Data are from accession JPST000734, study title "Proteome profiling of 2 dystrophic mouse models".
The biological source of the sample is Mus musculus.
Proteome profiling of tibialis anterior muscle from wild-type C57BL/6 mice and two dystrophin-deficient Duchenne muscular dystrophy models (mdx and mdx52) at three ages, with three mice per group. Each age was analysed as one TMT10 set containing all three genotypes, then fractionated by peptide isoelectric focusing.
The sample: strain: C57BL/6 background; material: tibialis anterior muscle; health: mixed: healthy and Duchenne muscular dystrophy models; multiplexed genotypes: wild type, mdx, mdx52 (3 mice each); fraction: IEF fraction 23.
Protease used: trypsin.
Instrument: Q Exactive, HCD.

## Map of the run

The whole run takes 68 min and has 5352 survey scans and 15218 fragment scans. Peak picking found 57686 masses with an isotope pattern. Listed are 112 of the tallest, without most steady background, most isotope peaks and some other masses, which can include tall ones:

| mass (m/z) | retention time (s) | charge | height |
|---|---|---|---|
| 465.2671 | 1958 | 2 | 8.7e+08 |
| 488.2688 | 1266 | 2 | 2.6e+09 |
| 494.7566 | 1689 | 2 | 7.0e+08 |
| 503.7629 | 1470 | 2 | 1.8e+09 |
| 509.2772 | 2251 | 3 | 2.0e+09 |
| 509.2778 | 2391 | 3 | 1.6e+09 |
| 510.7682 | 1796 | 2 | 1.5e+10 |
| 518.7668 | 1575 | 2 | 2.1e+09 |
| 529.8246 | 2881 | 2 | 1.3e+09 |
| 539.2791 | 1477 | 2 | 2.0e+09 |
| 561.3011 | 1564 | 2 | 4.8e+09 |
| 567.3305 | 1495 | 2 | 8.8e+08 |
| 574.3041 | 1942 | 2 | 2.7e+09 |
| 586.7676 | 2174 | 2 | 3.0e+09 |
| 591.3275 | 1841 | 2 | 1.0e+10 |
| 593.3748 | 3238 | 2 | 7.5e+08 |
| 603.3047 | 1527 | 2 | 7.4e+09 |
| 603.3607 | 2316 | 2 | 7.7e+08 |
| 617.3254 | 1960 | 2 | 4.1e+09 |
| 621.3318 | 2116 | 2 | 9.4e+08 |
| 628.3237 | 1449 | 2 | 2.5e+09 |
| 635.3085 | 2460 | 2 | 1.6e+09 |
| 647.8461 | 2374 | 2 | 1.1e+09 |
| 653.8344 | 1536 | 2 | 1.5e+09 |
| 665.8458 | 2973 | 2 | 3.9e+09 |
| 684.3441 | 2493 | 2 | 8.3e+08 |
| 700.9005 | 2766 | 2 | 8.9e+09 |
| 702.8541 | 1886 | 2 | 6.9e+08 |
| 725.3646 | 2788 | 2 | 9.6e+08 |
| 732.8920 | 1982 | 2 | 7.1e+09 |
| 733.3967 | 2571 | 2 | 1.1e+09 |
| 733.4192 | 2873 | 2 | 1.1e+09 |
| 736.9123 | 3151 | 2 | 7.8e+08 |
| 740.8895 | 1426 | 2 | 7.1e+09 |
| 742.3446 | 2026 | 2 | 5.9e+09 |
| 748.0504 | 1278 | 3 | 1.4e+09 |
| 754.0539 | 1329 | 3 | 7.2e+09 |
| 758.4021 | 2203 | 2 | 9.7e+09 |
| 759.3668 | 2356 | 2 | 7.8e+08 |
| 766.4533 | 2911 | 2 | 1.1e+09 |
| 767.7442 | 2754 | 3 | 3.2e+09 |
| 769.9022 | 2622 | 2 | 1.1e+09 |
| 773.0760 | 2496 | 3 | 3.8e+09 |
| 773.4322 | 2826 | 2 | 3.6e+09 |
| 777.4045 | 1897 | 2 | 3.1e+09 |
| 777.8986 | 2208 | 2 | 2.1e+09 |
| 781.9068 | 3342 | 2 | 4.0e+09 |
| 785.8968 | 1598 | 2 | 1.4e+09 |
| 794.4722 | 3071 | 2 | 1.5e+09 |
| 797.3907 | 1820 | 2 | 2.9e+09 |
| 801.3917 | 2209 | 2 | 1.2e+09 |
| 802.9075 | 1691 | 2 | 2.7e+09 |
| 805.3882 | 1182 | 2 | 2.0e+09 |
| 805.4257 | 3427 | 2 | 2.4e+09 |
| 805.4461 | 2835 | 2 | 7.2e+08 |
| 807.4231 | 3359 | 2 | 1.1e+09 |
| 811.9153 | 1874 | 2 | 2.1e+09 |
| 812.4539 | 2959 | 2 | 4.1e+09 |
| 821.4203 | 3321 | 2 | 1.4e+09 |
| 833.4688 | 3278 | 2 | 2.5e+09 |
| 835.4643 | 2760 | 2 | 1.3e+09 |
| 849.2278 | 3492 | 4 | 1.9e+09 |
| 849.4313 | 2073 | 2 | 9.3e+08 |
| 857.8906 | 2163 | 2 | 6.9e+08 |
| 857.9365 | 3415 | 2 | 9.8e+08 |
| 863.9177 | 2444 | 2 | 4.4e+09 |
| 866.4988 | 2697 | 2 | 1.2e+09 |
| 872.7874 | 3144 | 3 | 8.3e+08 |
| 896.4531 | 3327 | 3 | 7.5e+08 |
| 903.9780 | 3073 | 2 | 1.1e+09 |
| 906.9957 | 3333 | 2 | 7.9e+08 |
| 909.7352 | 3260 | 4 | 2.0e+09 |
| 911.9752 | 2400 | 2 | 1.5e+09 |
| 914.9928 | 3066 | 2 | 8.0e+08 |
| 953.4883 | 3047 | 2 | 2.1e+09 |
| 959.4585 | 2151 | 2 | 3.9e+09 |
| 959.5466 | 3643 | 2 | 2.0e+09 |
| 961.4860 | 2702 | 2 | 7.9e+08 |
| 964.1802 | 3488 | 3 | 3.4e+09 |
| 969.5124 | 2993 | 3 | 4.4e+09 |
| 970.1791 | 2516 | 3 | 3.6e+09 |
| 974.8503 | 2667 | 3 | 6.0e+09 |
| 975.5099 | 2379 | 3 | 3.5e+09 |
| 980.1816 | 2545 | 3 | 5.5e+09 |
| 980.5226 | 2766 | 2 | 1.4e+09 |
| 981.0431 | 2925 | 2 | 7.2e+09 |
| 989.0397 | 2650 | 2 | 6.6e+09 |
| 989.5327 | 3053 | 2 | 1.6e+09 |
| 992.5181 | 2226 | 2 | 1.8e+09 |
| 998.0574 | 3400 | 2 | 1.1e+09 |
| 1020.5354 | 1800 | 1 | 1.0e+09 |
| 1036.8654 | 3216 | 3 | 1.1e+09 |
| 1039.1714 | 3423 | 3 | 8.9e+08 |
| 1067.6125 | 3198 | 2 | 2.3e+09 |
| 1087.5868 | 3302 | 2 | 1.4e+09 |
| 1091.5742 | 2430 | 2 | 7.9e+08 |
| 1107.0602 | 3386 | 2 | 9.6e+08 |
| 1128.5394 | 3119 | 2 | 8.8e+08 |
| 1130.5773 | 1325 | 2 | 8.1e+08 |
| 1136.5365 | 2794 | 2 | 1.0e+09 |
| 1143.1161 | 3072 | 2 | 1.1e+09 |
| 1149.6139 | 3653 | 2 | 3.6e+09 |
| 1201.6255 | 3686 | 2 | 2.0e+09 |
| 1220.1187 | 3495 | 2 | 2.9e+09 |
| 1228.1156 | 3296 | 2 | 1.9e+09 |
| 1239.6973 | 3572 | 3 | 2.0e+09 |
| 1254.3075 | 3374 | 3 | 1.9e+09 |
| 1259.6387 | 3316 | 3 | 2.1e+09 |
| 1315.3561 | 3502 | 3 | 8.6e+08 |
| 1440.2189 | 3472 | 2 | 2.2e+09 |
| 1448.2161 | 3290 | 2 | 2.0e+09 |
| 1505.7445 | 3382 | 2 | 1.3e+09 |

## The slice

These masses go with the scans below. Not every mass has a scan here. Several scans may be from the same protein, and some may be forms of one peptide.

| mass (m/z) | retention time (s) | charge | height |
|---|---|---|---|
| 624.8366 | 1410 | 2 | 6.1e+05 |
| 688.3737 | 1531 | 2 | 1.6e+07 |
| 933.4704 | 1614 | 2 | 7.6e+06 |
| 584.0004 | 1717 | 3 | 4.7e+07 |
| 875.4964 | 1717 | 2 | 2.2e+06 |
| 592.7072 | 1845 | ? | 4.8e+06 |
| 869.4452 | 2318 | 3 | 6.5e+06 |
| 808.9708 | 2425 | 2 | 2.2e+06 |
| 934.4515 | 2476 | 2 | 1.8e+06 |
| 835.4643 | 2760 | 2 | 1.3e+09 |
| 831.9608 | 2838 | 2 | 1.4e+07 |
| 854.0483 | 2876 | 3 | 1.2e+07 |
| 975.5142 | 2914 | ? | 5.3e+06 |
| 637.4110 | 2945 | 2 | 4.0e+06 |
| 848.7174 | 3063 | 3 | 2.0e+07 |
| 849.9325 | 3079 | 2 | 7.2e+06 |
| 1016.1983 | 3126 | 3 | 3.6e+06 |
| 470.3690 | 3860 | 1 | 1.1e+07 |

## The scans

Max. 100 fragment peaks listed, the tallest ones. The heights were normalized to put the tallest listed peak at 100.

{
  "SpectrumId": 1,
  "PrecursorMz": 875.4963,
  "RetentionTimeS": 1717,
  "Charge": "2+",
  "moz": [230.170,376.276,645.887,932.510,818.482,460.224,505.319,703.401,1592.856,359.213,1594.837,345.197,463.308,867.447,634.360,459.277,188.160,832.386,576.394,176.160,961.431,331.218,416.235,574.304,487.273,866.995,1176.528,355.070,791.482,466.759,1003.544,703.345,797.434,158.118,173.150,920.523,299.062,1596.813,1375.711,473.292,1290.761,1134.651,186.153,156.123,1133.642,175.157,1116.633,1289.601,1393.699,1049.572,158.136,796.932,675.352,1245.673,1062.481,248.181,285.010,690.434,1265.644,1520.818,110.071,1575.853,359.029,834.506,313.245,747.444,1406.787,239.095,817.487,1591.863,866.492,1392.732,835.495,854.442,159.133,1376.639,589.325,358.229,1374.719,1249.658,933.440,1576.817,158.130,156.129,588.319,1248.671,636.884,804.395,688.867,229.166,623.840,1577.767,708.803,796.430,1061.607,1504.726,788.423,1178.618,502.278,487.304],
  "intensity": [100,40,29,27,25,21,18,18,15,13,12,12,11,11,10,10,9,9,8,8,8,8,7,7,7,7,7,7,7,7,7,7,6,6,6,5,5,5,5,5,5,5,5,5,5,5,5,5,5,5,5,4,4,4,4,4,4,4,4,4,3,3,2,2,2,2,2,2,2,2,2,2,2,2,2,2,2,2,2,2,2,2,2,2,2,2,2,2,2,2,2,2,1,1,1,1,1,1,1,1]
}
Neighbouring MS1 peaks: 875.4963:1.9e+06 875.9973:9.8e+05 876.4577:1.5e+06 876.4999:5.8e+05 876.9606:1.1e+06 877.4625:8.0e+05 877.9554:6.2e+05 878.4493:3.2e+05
Identified fragments: y1 +K(tmt) = 376.276 | y2 +E = 505.319 | y3 +E = 634.360 | y4 +I = 747.444 | y5 +A = 818.482 | y7 +K(tmt)D = 1290.761 | y7²⁺ = 645.887 | y8²⁺ +D = 703.401 | b1 +(tmt)-D = 345.197 | b2 +D = 460.224 | b3 +K(tmt) = 817.487 | b4 +D = 932.510 | b4²⁺ = 466.759 | b5 +A = 1003.544 | b5²⁺ = 502.278 | b6 +I = 1116.633 | b7 +E = 1245.673 | b8 +E = 1374.719 | y2-H2O = 487.304 | y7-H2O²⁺ = 636.884 | prec-H2O²⁺ = 866.492 | internal-DK(tmt)D = 588.319 | tag ion = 230.170
Candidate peptides:
#1 (tmt)-DDK(tmt)DAIEEK(tmt) [almost certain]
Source protein: Lon protease homolog, mitochondrial (Lonp1, Q8CGK3)
Further peaks fit a co-eluting peptide: (tmt)-EGASEEETNLSK(tmt), 2+, precursor 876.46. Ions: b2 = 416.235 | y2 = 463.308 | b3 = 487.273 | b4 = 574.304 | y3 = 576.394 | y4 = 690.434 | b5 = 703.345 | y5 = 791.482 | b6 = 832.386 | y6 = 920.523 | b7 = 961.431 | y7 = 1049.572 | b8 = 1062.481 | b9 = 1176.528 | y8 = 1178.618 | y9 = 1265.644 | b10 = 1289.601 | b11 = 1376.639 | y11 = 1393.699

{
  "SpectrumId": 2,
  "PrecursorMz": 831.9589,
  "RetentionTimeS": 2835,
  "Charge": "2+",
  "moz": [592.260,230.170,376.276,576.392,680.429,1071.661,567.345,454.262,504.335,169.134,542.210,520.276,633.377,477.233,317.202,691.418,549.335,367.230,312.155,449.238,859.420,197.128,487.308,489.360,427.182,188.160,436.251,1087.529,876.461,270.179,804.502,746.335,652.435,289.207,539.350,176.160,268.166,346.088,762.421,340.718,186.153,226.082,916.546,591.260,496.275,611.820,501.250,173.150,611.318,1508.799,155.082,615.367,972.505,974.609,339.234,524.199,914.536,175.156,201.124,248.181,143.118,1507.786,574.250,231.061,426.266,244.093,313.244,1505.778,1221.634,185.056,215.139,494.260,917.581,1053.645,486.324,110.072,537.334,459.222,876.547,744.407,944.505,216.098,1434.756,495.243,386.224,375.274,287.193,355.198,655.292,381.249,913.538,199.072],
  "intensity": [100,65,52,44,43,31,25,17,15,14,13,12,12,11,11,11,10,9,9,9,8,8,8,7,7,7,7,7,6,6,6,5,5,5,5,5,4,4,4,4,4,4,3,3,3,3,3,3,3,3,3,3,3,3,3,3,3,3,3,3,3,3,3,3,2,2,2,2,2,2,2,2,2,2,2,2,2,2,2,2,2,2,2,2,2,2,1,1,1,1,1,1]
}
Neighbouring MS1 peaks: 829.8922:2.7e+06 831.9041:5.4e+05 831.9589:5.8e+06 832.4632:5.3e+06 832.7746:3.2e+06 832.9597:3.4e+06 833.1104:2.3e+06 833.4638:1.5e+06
Identified fragments: y1 +K(tmt) = 376.276 | y2 +L = 489.360 | y3 +S = 576.392 | y4 +D = 691.418 | y5 +I = 804.502 | y6 +L = 917.581 | y7 +G = 974.609 | y8 +P = 1071.661 | b1 +(tmt)-S = 317.202 | b2 +C(cam) = 477.233 | b3 +D = 592.260 | b5 +PG = 746.335 | b6 +L = 859.420 | b7 +I = 972.505 | b8 +D = 1087.529 | y8-H2O = 1053.645 | b2-H2O = 459.222 | b3-H2O = 574.250 | a1 = 289.207 | a2 = 449.238 | a7 = 944.505 | internal-PG = 155.082 | internal-SL = 201.124 | internal-PGL = 268.166 | internal-PGLI = 381.249 | internal-PGLID = 496.275 | tag ion = 230.170
Candidate peptides:
#1 (tmt)-SC(cam)DPGLIDSLK(tmt) [almost certain]
Source protein: Alpha-protein kinase 3 (Alpk3, Q924C5)

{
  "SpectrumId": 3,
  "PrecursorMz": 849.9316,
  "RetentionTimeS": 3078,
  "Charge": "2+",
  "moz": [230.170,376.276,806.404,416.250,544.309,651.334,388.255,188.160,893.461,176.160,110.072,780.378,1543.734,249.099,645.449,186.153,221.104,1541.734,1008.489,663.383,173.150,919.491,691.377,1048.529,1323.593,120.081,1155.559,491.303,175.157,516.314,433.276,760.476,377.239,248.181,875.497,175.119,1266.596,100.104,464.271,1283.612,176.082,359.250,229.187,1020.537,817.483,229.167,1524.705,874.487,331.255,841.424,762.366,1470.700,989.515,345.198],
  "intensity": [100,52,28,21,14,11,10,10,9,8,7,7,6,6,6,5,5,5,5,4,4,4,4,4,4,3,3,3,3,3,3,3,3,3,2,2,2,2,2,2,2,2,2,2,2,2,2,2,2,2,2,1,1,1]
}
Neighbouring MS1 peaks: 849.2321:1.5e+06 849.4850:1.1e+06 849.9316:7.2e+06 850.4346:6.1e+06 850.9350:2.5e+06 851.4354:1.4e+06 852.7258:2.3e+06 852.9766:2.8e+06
Identified fragments: y1 +K(tmt) = 376.276 | y2 +D = 491.303 | y3 +C(cam) = 651.334 | y4 +E = 780.378 | y5 +I = 893.461 | y6 +D = 1008.489 | y7 +F = 1155.559 | y8 +Q = 1283.612 | b1 +(tmt)-W = 416.250 | b2 +Q = 544.309 | b3 +F = 691.377 | b4 +D = 806.404 | b5 +I = 919.491 | b6 +E = 1048.529 | b8 +C(cam)D = 1323.593 | y1-NH3 = 359.250 | y4-H2O = 762.366 | y8-NH3 = 1266.596 | a1 = 388.255 | a2 = 516.314 | a3 = 663.383 | a6 = 1020.537 | prec-NH3²⁺ = 841.424 | imm(F) = 120.081 | tag ion = 230.170
Candidate peptides:
#1 (tmt)-WQFDIEC(cam)DK(tmt) [almost certain]
Source protein: Mitotic spindle assembly checkpoint protein MAD2A (Mad2l1, Q9Z1B5)

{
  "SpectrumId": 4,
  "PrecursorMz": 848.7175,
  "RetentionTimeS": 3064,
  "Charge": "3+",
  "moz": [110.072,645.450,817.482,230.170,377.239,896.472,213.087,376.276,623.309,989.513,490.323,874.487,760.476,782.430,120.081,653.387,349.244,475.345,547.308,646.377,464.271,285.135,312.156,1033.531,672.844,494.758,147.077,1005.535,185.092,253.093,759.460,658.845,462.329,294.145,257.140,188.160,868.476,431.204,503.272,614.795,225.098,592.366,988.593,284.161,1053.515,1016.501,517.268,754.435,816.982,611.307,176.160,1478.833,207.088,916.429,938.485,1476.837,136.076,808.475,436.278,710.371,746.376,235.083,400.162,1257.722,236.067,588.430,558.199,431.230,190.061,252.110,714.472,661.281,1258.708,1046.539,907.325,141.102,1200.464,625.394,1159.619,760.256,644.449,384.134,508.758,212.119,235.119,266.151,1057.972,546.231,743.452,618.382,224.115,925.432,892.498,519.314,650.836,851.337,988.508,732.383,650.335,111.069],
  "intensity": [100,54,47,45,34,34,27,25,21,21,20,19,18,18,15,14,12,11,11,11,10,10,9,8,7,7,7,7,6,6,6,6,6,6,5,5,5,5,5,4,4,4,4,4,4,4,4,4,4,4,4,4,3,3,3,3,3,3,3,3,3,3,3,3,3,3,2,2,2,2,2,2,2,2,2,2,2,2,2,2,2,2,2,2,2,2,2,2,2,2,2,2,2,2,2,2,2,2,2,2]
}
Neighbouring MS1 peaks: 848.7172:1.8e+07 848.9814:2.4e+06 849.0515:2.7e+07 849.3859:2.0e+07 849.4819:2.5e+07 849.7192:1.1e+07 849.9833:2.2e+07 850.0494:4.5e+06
Identified fragments: y1 +Q = 147.077 | y2 +F = 294.145 | y3 +H = 431.204 | y4 +D = 546.231 | y7 +SSM = 851.337 | y10 +FSD = 1200.464 | b1 +(tmt)-F = 377.239 | b2 +I = 490.323 | b3 +Y = 653.387 | b4 +E = 782.430 | b5 +N = 896.472 | b6 +H = 1033.531 | b6²⁺ = 517.268 | b8²⁺ +PD = 623.309 | b9²⁺ +V = 672.844 | b10²⁺ +F = 746.376 | b6-NH3 = 1016.501 | b6-NH3²⁺ = 508.758 | b8-NH3²⁺ = 614.795 | b14-H2O²⁺ = 925.432 | a1 = 349.244 | a2 = 462.329 | a3 = 625.394 | a4 = 754.435 | a5 = 868.476 | a6 = 1005.535 | internal-PDV = 312.156 | internal-MDH = 384.134 | internal-DHF = 400.162 | internal-PDVFSD = 661.281 | imm(H) = 110.072 | imm(F) = 120.081 | imm(Y) = 136.076 | tag ion = 230.170
Candidate peptides:
#1 (tmt)-FIYENHPDVFSDSSMDHFQ [almost certain]
Source protein: Myozenin-1 (Myoz1, Q9JK37)

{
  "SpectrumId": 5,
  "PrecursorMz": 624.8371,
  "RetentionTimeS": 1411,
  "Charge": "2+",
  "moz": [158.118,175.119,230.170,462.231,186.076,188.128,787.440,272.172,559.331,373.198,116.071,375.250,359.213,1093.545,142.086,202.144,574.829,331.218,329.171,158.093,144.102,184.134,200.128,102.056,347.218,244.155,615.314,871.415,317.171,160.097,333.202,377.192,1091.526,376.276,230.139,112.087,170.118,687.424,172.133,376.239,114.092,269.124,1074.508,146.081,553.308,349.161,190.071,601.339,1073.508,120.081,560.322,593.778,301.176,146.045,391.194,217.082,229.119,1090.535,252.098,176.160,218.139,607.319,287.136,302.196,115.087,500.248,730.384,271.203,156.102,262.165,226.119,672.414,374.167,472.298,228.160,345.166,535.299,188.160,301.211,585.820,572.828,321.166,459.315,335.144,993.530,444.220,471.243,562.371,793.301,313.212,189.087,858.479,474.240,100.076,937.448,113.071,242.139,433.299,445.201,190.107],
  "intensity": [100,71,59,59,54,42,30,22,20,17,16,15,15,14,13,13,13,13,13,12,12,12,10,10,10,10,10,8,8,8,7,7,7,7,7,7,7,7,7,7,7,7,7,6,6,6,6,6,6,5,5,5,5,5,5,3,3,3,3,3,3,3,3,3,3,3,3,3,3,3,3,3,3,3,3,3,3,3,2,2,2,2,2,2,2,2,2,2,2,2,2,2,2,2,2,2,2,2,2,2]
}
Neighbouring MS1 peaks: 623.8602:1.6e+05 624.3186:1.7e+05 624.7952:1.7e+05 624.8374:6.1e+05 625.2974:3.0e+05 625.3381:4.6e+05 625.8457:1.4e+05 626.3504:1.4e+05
Identified fragments: y1 +R = 175.119 | y3 +SE = 391.194 | y4 +A = 462.231 | b1 +(tmt)-T = 331.218 | b2 +K(succ) = 559.331 | b3 +I = 672.414 | b4 +D = 787.440 | b5 +A = 858.479 | y1-NH3 = 158.093 | y2-NH3 = 287.136 | y3-NH3 = 374.167 | y4-H2O = 444.220 | y4-NH3 = 445.201 | imm(E) = 102.056 | imm(R-NH3) = 112.087 | tag ion = 230.170
Candidate peptides:
#1 (tmt)-TK(succ)IDASER [highly likely]
Source protein: Xin actin-binding repeat-containing protein 2 (Xirp2, Q4U4S6)

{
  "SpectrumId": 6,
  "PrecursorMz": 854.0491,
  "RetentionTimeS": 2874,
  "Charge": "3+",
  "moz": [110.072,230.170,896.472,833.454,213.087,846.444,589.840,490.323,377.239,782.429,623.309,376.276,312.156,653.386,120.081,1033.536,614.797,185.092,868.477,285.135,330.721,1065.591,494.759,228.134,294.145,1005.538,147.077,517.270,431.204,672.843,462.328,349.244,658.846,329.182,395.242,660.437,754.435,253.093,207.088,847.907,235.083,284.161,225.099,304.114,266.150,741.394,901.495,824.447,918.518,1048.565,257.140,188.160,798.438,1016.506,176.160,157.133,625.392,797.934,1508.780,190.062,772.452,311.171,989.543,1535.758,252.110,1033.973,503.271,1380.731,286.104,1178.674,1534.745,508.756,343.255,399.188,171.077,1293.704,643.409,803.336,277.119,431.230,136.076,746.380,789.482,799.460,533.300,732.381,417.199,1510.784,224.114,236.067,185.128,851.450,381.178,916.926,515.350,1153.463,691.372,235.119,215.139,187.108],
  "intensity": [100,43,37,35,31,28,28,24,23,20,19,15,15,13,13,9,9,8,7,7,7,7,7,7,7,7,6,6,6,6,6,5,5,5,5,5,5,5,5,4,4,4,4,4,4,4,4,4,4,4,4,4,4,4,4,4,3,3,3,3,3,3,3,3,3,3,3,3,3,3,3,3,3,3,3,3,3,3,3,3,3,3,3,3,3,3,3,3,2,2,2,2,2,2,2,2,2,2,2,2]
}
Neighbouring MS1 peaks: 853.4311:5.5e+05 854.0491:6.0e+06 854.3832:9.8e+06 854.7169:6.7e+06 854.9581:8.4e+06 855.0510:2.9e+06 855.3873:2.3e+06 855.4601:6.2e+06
Relative to scan 4, this peptide measures about 15.99 Da heavier. Shared peaks include that scan's b6, b6²⁺, b8²⁺, b9²⁺, b10²⁺, y1, y2 and y3.
Identified fragments: y1 +Q = 147.077 | y2 +F = 294.145 | y3 +H = 431.204 | b1 +(tmt)-F = 377.239 | b2 +I = 490.323 | b3 +Y = 653.386 | b4 +E = 782.429 | b5 +N = 896.472 | b6 +H = 1033.536 | b6²⁺ = 517.270 | b8²⁺ +PD = 623.309 | b9²⁺ +V = 672.843 | b10²⁺ +F = 746.380 | y2-NH3 = 277.119 | y7-CH4SO = 803.336 | b6-NH3 = 1016.506 | b6-NH3²⁺ = 508.756 | b8-NH3²⁺ = 614.797 | a1 = 349.244 | a2 = 462.328 | a3 = 625.392 | a4 = 754.435 | a5 = 868.477 | a6 = 1005.538 | internal-PD-CO = 185.092 | internal-PD = 213.087 | internal-NH-CO = 224.114 | internal-DH-CO = 225.099 | internal-HP = 235.119 | internal-NH = 252.110 | internal-DH = 253.093 | internal-HF-CO = 257.140 | internal-HF = 285.135 | internal-PDV = 312.156 | imm(H) = 110.072 | imm(F) = 120.081 | imm(Y) = 136.076 | tag ion = 230.170
Candidate peptides:
#1 (tmt)-FIYENHPDVFSDSSM(ox)DHFQ [almost certain]
Source protein: Myozenin-1 (Myoz1, Q9JK37)

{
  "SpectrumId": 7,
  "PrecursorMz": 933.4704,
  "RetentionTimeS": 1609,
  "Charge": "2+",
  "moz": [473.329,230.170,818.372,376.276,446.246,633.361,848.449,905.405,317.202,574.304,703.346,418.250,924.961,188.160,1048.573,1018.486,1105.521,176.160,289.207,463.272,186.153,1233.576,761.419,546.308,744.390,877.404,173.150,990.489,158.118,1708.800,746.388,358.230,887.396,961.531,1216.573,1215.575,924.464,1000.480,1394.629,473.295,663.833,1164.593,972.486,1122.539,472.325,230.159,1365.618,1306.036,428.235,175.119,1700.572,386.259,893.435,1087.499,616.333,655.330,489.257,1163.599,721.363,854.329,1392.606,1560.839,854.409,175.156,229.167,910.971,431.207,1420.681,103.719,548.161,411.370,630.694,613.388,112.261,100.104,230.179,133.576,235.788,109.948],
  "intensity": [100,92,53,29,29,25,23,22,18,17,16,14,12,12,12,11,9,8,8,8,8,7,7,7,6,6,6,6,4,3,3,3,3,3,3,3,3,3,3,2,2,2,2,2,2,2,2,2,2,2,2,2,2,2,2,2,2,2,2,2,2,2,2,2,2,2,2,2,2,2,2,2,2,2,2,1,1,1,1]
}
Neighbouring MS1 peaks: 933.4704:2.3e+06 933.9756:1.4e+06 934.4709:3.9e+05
Identified fragments: y1 +K(tmt) = 376.276 | y2 +P = 473.329 | y3 +C(cam) = 633.361 | y4 +Q = 761.419 | y5 +S = 848.449 | y6 +L = 961.531 | y7 +S = 1048.573 | y8 +D = 1163.599 | b1 +(tmt)-S = 317.202 | b2 +E = 446.246 | b3 +Q = 574.304 | b4 +E = 703.346 | b5 +D = 818.372 | b6 +S = 905.405 | b7 +L = 1018.486 | b8 +S = 1105.521 | b9 +Q = 1233.576 | y3-NH3 = 616.333 | y4-NH3 = 744.390 | b2-H2O = 428.235 | b6-H2O = 887.396 | b7-H2O = 1000.480 | b9-H2O = 1215.575 | a1 = 289.207 | a2 = 418.250 | a3 = 546.308 | a7 = 990.489 | prec-H2O²⁺ = 924.464 | prec-NH3²⁺ = 924.961 | tag ion = 230.170 | y8+i = 1164.593 | b9-H2O+i = 1216.573
Candidate peptides:
#1 (tmt)-SEQEDSLSQC(cam)PK(tmt) [almost certain]
Source protein: Alpha-protein kinase 3 (Alpk3, Q924C5)

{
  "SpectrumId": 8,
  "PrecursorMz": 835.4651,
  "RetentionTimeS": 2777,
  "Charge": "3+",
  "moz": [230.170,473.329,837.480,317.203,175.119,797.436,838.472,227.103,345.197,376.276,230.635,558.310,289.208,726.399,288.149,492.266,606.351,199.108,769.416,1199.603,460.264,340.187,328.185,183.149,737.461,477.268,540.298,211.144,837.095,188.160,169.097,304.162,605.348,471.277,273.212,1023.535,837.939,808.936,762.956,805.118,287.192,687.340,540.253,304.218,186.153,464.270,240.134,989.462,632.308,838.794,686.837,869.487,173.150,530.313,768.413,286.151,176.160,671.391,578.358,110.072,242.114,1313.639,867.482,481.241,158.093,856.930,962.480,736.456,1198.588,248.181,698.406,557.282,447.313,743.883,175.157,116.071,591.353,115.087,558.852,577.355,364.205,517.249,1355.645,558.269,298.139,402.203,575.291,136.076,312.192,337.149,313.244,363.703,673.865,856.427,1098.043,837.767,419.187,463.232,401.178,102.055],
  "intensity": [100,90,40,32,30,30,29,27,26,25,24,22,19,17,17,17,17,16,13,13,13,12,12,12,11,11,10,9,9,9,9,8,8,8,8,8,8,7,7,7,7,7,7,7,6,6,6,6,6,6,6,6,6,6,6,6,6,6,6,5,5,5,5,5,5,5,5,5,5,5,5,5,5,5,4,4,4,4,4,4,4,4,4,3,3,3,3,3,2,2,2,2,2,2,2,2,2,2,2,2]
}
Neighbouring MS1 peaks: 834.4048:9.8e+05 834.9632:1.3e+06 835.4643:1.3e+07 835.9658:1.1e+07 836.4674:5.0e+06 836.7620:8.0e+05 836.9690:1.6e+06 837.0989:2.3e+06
Identified fragments: no ion series assigned
Candidate peptides: no peptide assigned

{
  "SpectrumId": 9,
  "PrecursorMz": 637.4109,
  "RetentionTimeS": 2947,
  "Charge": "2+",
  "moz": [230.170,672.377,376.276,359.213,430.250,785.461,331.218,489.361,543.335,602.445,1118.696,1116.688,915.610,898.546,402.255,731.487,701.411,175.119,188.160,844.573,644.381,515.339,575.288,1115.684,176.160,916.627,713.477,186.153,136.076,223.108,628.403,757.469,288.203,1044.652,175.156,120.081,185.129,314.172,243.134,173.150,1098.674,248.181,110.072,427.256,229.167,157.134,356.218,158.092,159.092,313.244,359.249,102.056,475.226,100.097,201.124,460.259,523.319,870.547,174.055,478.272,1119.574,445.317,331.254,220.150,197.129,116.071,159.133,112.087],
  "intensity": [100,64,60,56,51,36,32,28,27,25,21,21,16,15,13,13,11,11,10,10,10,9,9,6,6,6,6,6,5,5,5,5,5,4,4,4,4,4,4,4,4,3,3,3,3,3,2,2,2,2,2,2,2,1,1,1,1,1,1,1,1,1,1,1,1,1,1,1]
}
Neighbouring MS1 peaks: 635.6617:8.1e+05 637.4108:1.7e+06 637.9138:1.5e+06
Identified fragments: y1 +K(tmt) = 376.276 | y2 +L = 489.361 | y3 +L = 602.445 | y4 +E = 731.487 | y5 +L = 844.573 | y6 +A = 915.610 | b1 +(tmt)-E = 359.213 | b2 +A = 430.250 | b3 +L = 543.335 | b4 +E = 672.377 | b5 +L = 785.461 | b6 +L = 898.546 | y1-NH3 = 359.249 | y4-H2O = 713.477 | a1 = 331.218 | a2 = 402.255 | a3 = 515.339 | a4 = 644.381 | a5 = 757.469 | a6 = 870.547 | prec-H2O²⁺ = 628.403 | internal-AL-CO = 157.134 | internal-AL = 185.129 | internal-LE = 243.134 | internal-ALE = 314.172 | internal-LEL = 356.218 | internal-ALEL = 427.256 | imm(E) = 102.056 | tag ion = 230.170
Candidate peptides:
#1 (tmt)-EALELLK(tmt) [highly likely]
#2 (tmt)-EALELIK(tmt) [less likely]
Source protein: Beta-enolase (Eno3, P21550) (or a close relative)

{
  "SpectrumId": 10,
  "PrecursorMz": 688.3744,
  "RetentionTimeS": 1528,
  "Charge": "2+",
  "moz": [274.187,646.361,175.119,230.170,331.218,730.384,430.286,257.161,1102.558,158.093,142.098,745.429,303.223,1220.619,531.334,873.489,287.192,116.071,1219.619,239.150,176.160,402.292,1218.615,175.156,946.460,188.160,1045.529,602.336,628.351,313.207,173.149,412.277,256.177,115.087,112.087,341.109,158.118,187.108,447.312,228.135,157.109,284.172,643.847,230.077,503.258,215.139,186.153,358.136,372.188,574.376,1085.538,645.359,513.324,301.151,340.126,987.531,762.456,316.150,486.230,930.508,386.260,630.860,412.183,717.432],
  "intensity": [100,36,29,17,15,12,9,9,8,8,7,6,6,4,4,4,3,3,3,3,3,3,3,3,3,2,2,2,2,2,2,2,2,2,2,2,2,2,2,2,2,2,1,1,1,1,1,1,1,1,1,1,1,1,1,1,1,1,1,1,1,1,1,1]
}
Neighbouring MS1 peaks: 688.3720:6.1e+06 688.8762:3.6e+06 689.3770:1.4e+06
Identified fragments: y1 +R = 175.119 | y2 +V = 274.187 | y5 +GGD = 503.258 | y7 +VQ = 730.384 | y9 +TD = 946.460 | y10 +V = 1045.529 | b1 +(tmt)-T = 331.218 | b2 +V = 430.286 | b3 +T = 531.334 | b4 +D = 646.361 | b5 +V = 745.429 | b6 +Q = 873.489 | b7 +G = 930.508 | b8 +G = 987.531 | b9 +D = 1102.558 | y1-H2O = 157.109 | y1-NH3 = 158.093 | y2-H2O = 256.177 | y2-NH3 = 257.161 | y3-NH3 = 372.188 | y5-NH3 = 486.230 | b2-H2O = 412.277 | b3-H2O = 513.324 | b4-H2O = 628.351 | b9-NH3 = 1085.538 | a1 = 303.223 | a2 = 402.292 | a5 = 717.432 | internal-VQ = 228.135 | internal-GGD = 230.077 | internal-VTD = 316.150 | internal-QGGD = 358.136 | imm(R-NH3) = 112.087 | tag ion = 230.170
Candidate peptides:
#1 (tmt)-TVTDVQGGDVR [almost certain]
Source protein: Xin actin-binding repeat-containing protein 2 (Xirp2, Q4U4S6)

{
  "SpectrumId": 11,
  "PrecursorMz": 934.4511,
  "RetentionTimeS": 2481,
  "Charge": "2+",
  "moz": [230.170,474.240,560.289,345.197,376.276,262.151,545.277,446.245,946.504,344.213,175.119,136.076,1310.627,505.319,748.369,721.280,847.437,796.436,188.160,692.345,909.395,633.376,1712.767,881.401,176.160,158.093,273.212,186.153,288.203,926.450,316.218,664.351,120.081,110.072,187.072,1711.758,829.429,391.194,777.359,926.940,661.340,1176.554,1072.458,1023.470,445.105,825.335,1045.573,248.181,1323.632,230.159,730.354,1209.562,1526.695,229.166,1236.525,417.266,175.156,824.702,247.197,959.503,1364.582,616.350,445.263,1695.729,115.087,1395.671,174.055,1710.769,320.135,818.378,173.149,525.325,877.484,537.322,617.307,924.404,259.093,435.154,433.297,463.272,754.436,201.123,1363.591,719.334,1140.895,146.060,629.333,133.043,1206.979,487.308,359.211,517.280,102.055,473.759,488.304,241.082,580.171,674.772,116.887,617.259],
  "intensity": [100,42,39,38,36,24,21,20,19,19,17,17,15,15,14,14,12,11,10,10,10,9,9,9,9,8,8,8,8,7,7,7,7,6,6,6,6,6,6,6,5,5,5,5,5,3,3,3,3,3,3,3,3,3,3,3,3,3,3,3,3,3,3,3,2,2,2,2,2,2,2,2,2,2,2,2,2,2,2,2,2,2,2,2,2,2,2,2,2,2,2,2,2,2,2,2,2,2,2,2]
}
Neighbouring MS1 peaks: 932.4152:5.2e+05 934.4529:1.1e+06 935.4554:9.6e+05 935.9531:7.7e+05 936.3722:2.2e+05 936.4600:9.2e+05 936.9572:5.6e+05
Identified fragments: y1 +K(tmt) = 376.276 | y2 +E = 505.319 | y3 +Q = 633.376 | y4 +Y = 796.436 | y5 +Y = 959.503 | y7 +GC(cam) = 1176.554 | y8 +F = 1323.632 | b1 +(tmt)-D = 345.197 | b2 +E = 474.240 | b3 +A = 545.277 | b4 +F = 692.345 | b6 +GC(cam) = 909.395 | b7 +Y = 1072.458 | b9 +YQ = 1363.591 | y2-H2O = 487.308 | y3-NH3 = 616.350 | a2 = 446.245 | a3 = 517.280 | a4 = 664.351 | a6 = 881.401 | imm(E) = 102.055 | imm(F) = 120.081 | imm(C(cam)) = 133.043 | imm(Y) = 136.076 | tag ion = 230.170
Candidate peptides:
#1 (tmt)-DEAFGC(cam)YYQEK(tmt) [almost certain]
Source protein: Signal transducer and activator of transcription 2 (Stat2, Q9WVL2)

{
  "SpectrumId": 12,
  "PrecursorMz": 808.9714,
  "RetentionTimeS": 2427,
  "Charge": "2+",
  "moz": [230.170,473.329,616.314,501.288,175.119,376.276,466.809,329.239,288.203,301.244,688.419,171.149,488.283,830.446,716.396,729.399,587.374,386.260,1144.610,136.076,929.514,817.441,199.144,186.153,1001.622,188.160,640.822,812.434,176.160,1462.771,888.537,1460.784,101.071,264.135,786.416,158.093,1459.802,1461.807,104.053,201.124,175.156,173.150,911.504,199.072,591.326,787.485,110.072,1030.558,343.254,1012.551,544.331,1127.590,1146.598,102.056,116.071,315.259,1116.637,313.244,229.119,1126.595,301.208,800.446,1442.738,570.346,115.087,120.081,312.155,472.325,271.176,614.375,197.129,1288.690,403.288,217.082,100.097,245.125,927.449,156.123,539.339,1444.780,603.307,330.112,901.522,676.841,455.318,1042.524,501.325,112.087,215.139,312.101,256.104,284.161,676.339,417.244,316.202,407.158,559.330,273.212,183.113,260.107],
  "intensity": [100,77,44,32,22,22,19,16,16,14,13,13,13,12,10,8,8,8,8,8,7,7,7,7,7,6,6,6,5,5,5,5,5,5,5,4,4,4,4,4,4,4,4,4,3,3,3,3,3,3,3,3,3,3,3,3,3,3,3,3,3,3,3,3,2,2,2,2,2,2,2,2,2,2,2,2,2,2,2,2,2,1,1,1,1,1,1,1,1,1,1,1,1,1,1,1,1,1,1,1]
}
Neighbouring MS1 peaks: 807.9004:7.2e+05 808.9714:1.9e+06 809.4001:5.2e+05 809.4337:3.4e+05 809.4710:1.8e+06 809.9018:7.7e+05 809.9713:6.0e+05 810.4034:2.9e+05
Identified fragments: y1 +K(tmt) = 376.276 | y2 +P = 473.329 | y3 +N = 587.374 | y4 +T = 688.419 | y5 +V = 787.485 | y6 +T = 888.537 | y7 +L = 1001.622 | y8 +D = 1116.637 | y10 +GD = 1288.690 | b1 +(tmt)-V = 329.239 | b2 +G = 386.260 | b3 +D = 501.288 | b4 +D = 616.314 | b5 +L = 729.399 | b6 +T = 830.446 | b7 +V = 929.514 | b8 +T = 1030.558 | b9 +N = 1144.610 | y2-H2O = 455.318 | y3-NH3 = 570.346 | b6-H2O = 812.434 | b7-H2O = 911.504 | b8-H2O = 1012.551 | b9-H2O = 1126.595 | a1 = 301.244 | a7 = 901.522 | internal-TV-H2O = 183.113 | internal-LT-H2O = 197.129 | internal-TV = 201.124 | internal-LT = 215.139 | internal-DL = 229.119 | tag ion = 230.170 | b9-H2O+i = 1127.590
Candidate peptides:
#1 (tmt)-VGDDLTVTNPK(tmt) [almost certain]
Source protein: Beta-enolase (Eno3, P21550) (or a close relative)

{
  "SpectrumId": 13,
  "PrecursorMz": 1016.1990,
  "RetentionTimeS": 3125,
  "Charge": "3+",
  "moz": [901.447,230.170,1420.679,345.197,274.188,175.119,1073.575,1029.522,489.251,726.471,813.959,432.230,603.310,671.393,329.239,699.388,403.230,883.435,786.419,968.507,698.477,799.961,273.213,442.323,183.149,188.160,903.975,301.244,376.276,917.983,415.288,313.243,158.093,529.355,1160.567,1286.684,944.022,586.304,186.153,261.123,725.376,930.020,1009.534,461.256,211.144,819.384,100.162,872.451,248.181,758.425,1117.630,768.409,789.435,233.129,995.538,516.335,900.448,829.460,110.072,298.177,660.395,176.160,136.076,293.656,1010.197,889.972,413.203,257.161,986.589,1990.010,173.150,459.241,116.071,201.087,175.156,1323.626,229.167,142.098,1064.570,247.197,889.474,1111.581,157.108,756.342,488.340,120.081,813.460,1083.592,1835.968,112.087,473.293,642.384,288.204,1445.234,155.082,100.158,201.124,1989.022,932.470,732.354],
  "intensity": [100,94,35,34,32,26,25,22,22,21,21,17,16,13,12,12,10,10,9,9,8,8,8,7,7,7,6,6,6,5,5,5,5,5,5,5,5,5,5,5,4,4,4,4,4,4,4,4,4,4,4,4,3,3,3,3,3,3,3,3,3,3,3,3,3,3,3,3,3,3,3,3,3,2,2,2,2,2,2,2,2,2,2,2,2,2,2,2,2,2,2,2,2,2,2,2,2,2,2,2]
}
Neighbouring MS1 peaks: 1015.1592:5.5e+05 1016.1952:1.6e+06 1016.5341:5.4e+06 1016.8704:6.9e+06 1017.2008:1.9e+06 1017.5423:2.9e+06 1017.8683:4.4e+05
Identified fragments: y1 +R = 175.119 | y2 +V = 274.188 | y3 +E = 403.230 | y5 +AE = 603.310 | y6 +E = 732.354 | y7 +S = 819.384 | y8 +L = 932.470 | y9 +P = 1029.522 | y10 +M = 1160.567 | y11 +Y = 1323.626 | y12 +P = 1420.679 | y13²⁺ +K(tmt) = 889.474 | y14²⁺ +G = 917.983 | y15²⁺ +T = 968.507 | y17²⁺ +PI = 1073.575 | b1 +(tmt)-D = 345.197 | b2 +S = 432.230 | b3 +G = 489.251 | b4 +P = 586.304 | b5 +L = 699.388 | b6 +S = 786.419 | b7 +D = 901.447 | b9 +PI = 1111.581 | b12²⁺ +TGK(tmt) = 813.959 | b14²⁺ +PY = 944.022 | b15²⁺ +M = 1009.534 | y1-H2O = 157.108 | y1-NH3 = 158.093 | y2-NH3 = 257.161 | y17-H2O²⁺ = 1064.570 | b6-H2O = 768.409 | b7-H2O = 883.435 | a3 = 461.256 | a5 = 671.393 | a6 = 758.425 | a9 = 1083.592 | prec-H2O³⁺ = 1010.197 | internal-GP = 155.082 | internal-PL-CO = 183.149 | internal-EA = 201.087 | internal-LS = 201.124 | internal-PL = 211.144 | internal-PY-CO = 233.129 | internal-PY = 261.123 | internal-PLS = 298.177 | internal-PLSD = 413.203 | internal-GK(tmt) = 415.288 | internal-TGK(tmt) = 516.335 | internal-PITGK(tmt) = 726.471 | imm(R-NH3) = 112.087 | imm(Y) = 136.076 | tag ion = 230.170 | y13²⁺+i = 889.972
Candidate peptides:
#1 (tmt)-DSGPLSDPITGK(tmt)PYMPLSEAEEVR [almost certain]
Source protein: ATP-dependent RNA helicase DHX30 (Dhx30, Q99PU8)

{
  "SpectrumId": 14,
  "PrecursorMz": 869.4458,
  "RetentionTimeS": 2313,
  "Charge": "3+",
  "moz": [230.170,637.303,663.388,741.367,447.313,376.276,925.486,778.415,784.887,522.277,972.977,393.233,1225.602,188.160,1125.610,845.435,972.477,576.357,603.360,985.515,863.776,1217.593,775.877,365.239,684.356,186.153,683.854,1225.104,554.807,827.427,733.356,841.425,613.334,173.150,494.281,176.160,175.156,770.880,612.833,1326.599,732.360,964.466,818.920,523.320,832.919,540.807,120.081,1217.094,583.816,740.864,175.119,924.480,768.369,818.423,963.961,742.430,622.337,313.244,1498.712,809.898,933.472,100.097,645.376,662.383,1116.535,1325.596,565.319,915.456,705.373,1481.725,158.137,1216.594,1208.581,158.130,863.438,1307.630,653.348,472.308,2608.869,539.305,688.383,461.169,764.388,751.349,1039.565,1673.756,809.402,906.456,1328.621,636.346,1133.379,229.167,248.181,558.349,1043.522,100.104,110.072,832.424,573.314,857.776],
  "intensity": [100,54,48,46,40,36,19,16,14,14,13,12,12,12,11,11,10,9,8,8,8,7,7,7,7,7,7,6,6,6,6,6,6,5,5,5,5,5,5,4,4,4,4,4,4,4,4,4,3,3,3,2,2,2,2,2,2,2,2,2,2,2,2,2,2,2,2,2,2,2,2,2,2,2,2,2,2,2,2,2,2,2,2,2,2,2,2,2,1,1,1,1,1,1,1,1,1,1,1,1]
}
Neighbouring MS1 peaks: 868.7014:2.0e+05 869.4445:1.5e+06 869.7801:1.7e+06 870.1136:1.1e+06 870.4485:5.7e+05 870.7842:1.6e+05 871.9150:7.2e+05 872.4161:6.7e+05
Identified fragments: y1 +K(tmt) = 376.276 | y2 +A = 447.313 | y3 +E = 576.357 | y4 +S = 663.388 | y5 +D = 778.415 | y6 +F = 925.486 | y8 +SI = 1125.610 | y12 = 1498.712 | y14²⁺ +NK(tmt) = 985.515 | b1 +(tmt)-Y = 393.233 | b2 +E = 522.277 | b3 +D = 637.303 | b4 +N = 751.349 | b5²⁺ +K(tmt) = 554.807 | b8²⁺ +GSN = 683.854 | b9 +D = 1481.725 | b9²⁺ = 741.367 | b10²⁺ +S = 784.887 | b11²⁺ +I = 841.425 | b13²⁺ +FD = 972.477 | y3-H2O = 558.349 | y4-H2O = 645.376 | y12-H2O²⁺ = 740.864 | b9-H2O²⁺ = 732.360 | b10-H2O²⁺ = 775.877 | b11-H2O²⁺ = 832.424 | b11-NH3²⁺ = 832.919 | b12-NH3²⁺ = 906.456 | b13-NH3²⁺ = 963.961 | a1 = 365.239 | a2 = 494.281 | prec-H2O³⁺ = 863.438 | prec-NH3³⁺ = 863.776 | internal-NK(tmt) = 472.308 | imm(F) = 120.081 | tag ion = 230.170 | b8²⁺+i = 684.356 | b13-NH3²⁺+i = 964.466 | b13²⁺+i = 972.977
Candidate peptides:
#1 (tmt)-YEDNK(tmt)GSNDSIFDSEAK(tmt) [almost certain]
Source protein: Cytoplasmic phosphatidylinositol transfer protein 1 (Pitpnc1, Q8K4R4)

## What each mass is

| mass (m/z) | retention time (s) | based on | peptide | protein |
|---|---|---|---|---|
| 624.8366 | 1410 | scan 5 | (tmt)-TK(succ)IDASER | Xirp2 |
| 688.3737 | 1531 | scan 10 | (tmt)-TVTDVQGGDVR | Xirp2 |
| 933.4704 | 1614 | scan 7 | (tmt)-SEQEDSLSQC(cam)PK(tmt) | Alpk3 |
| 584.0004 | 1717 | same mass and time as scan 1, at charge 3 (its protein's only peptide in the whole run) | (tmt)-DDK(tmt)DAIEEK(tmt) | Lonp1 (rests on one peptide) |
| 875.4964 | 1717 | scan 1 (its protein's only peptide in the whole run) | (tmt)-DDK(tmt)DAIEEK(tmt) | Lonp1 (rests on one peptide) |
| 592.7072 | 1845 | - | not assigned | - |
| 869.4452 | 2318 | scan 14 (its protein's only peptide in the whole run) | (tmt)-YEDNK(tmt)GSNDSIFDSEAK(tmt) | Pitpnc1 (rests on one peptide) |
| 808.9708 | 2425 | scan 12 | (tmt)-VGDDLTVTNPK(tmt) | Eno3 (or a close relative) |
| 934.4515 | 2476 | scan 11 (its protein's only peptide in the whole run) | (tmt)-DEAFGC(cam)YYQEK(tmt) | Stat2 (rests on one peptide) |
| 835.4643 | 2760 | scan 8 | not assigned | - |
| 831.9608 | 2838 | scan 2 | (tmt)-SC(cam)DPGLIDSLK(tmt) | Alpk3 |
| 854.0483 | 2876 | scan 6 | (tmt)-FIYENHPDVFSDSSM(ox)DHFQ | Myoz1 |
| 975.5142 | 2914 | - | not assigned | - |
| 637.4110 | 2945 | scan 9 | (tmt)-EALELLK(tmt) | Eno3 (or a close relative) |
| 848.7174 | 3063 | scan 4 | (tmt)-FIYENHPDVFSDSSMDHFQ | Myoz1 |
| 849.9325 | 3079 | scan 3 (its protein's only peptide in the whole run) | (tmt)-WQFDIEC(cam)DK(tmt) | Mad2l1 (rests on one peptide) |
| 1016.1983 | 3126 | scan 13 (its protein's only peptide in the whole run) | (tmt)-DSGPLSDPITGK(tmt)PYMPLSEAEEVR | Dhx30 (rests on one peptide) |
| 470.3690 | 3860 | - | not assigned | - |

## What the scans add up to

- Scans 2 and 7: 2 peptides of Alpha-protein kinase 3 (Alpk3, Q924C5). These scans cover residues 828-839 and 950-960 of its 1680 residues.
- Scans 5 and 10: 2 peptides of Xin actin-binding repeat-containing protein 2 (Xirp2, Q4U4S6). These scans cover residues 1035-1045 and 1504-1511 of its 3784 residues.
- Scans 9 and 12: 2 peptides of Beta-enolase (Eno3, P21550). These scans cover residues 222-228 and 316-326 of its 434 residues. Each could also come from a close relative.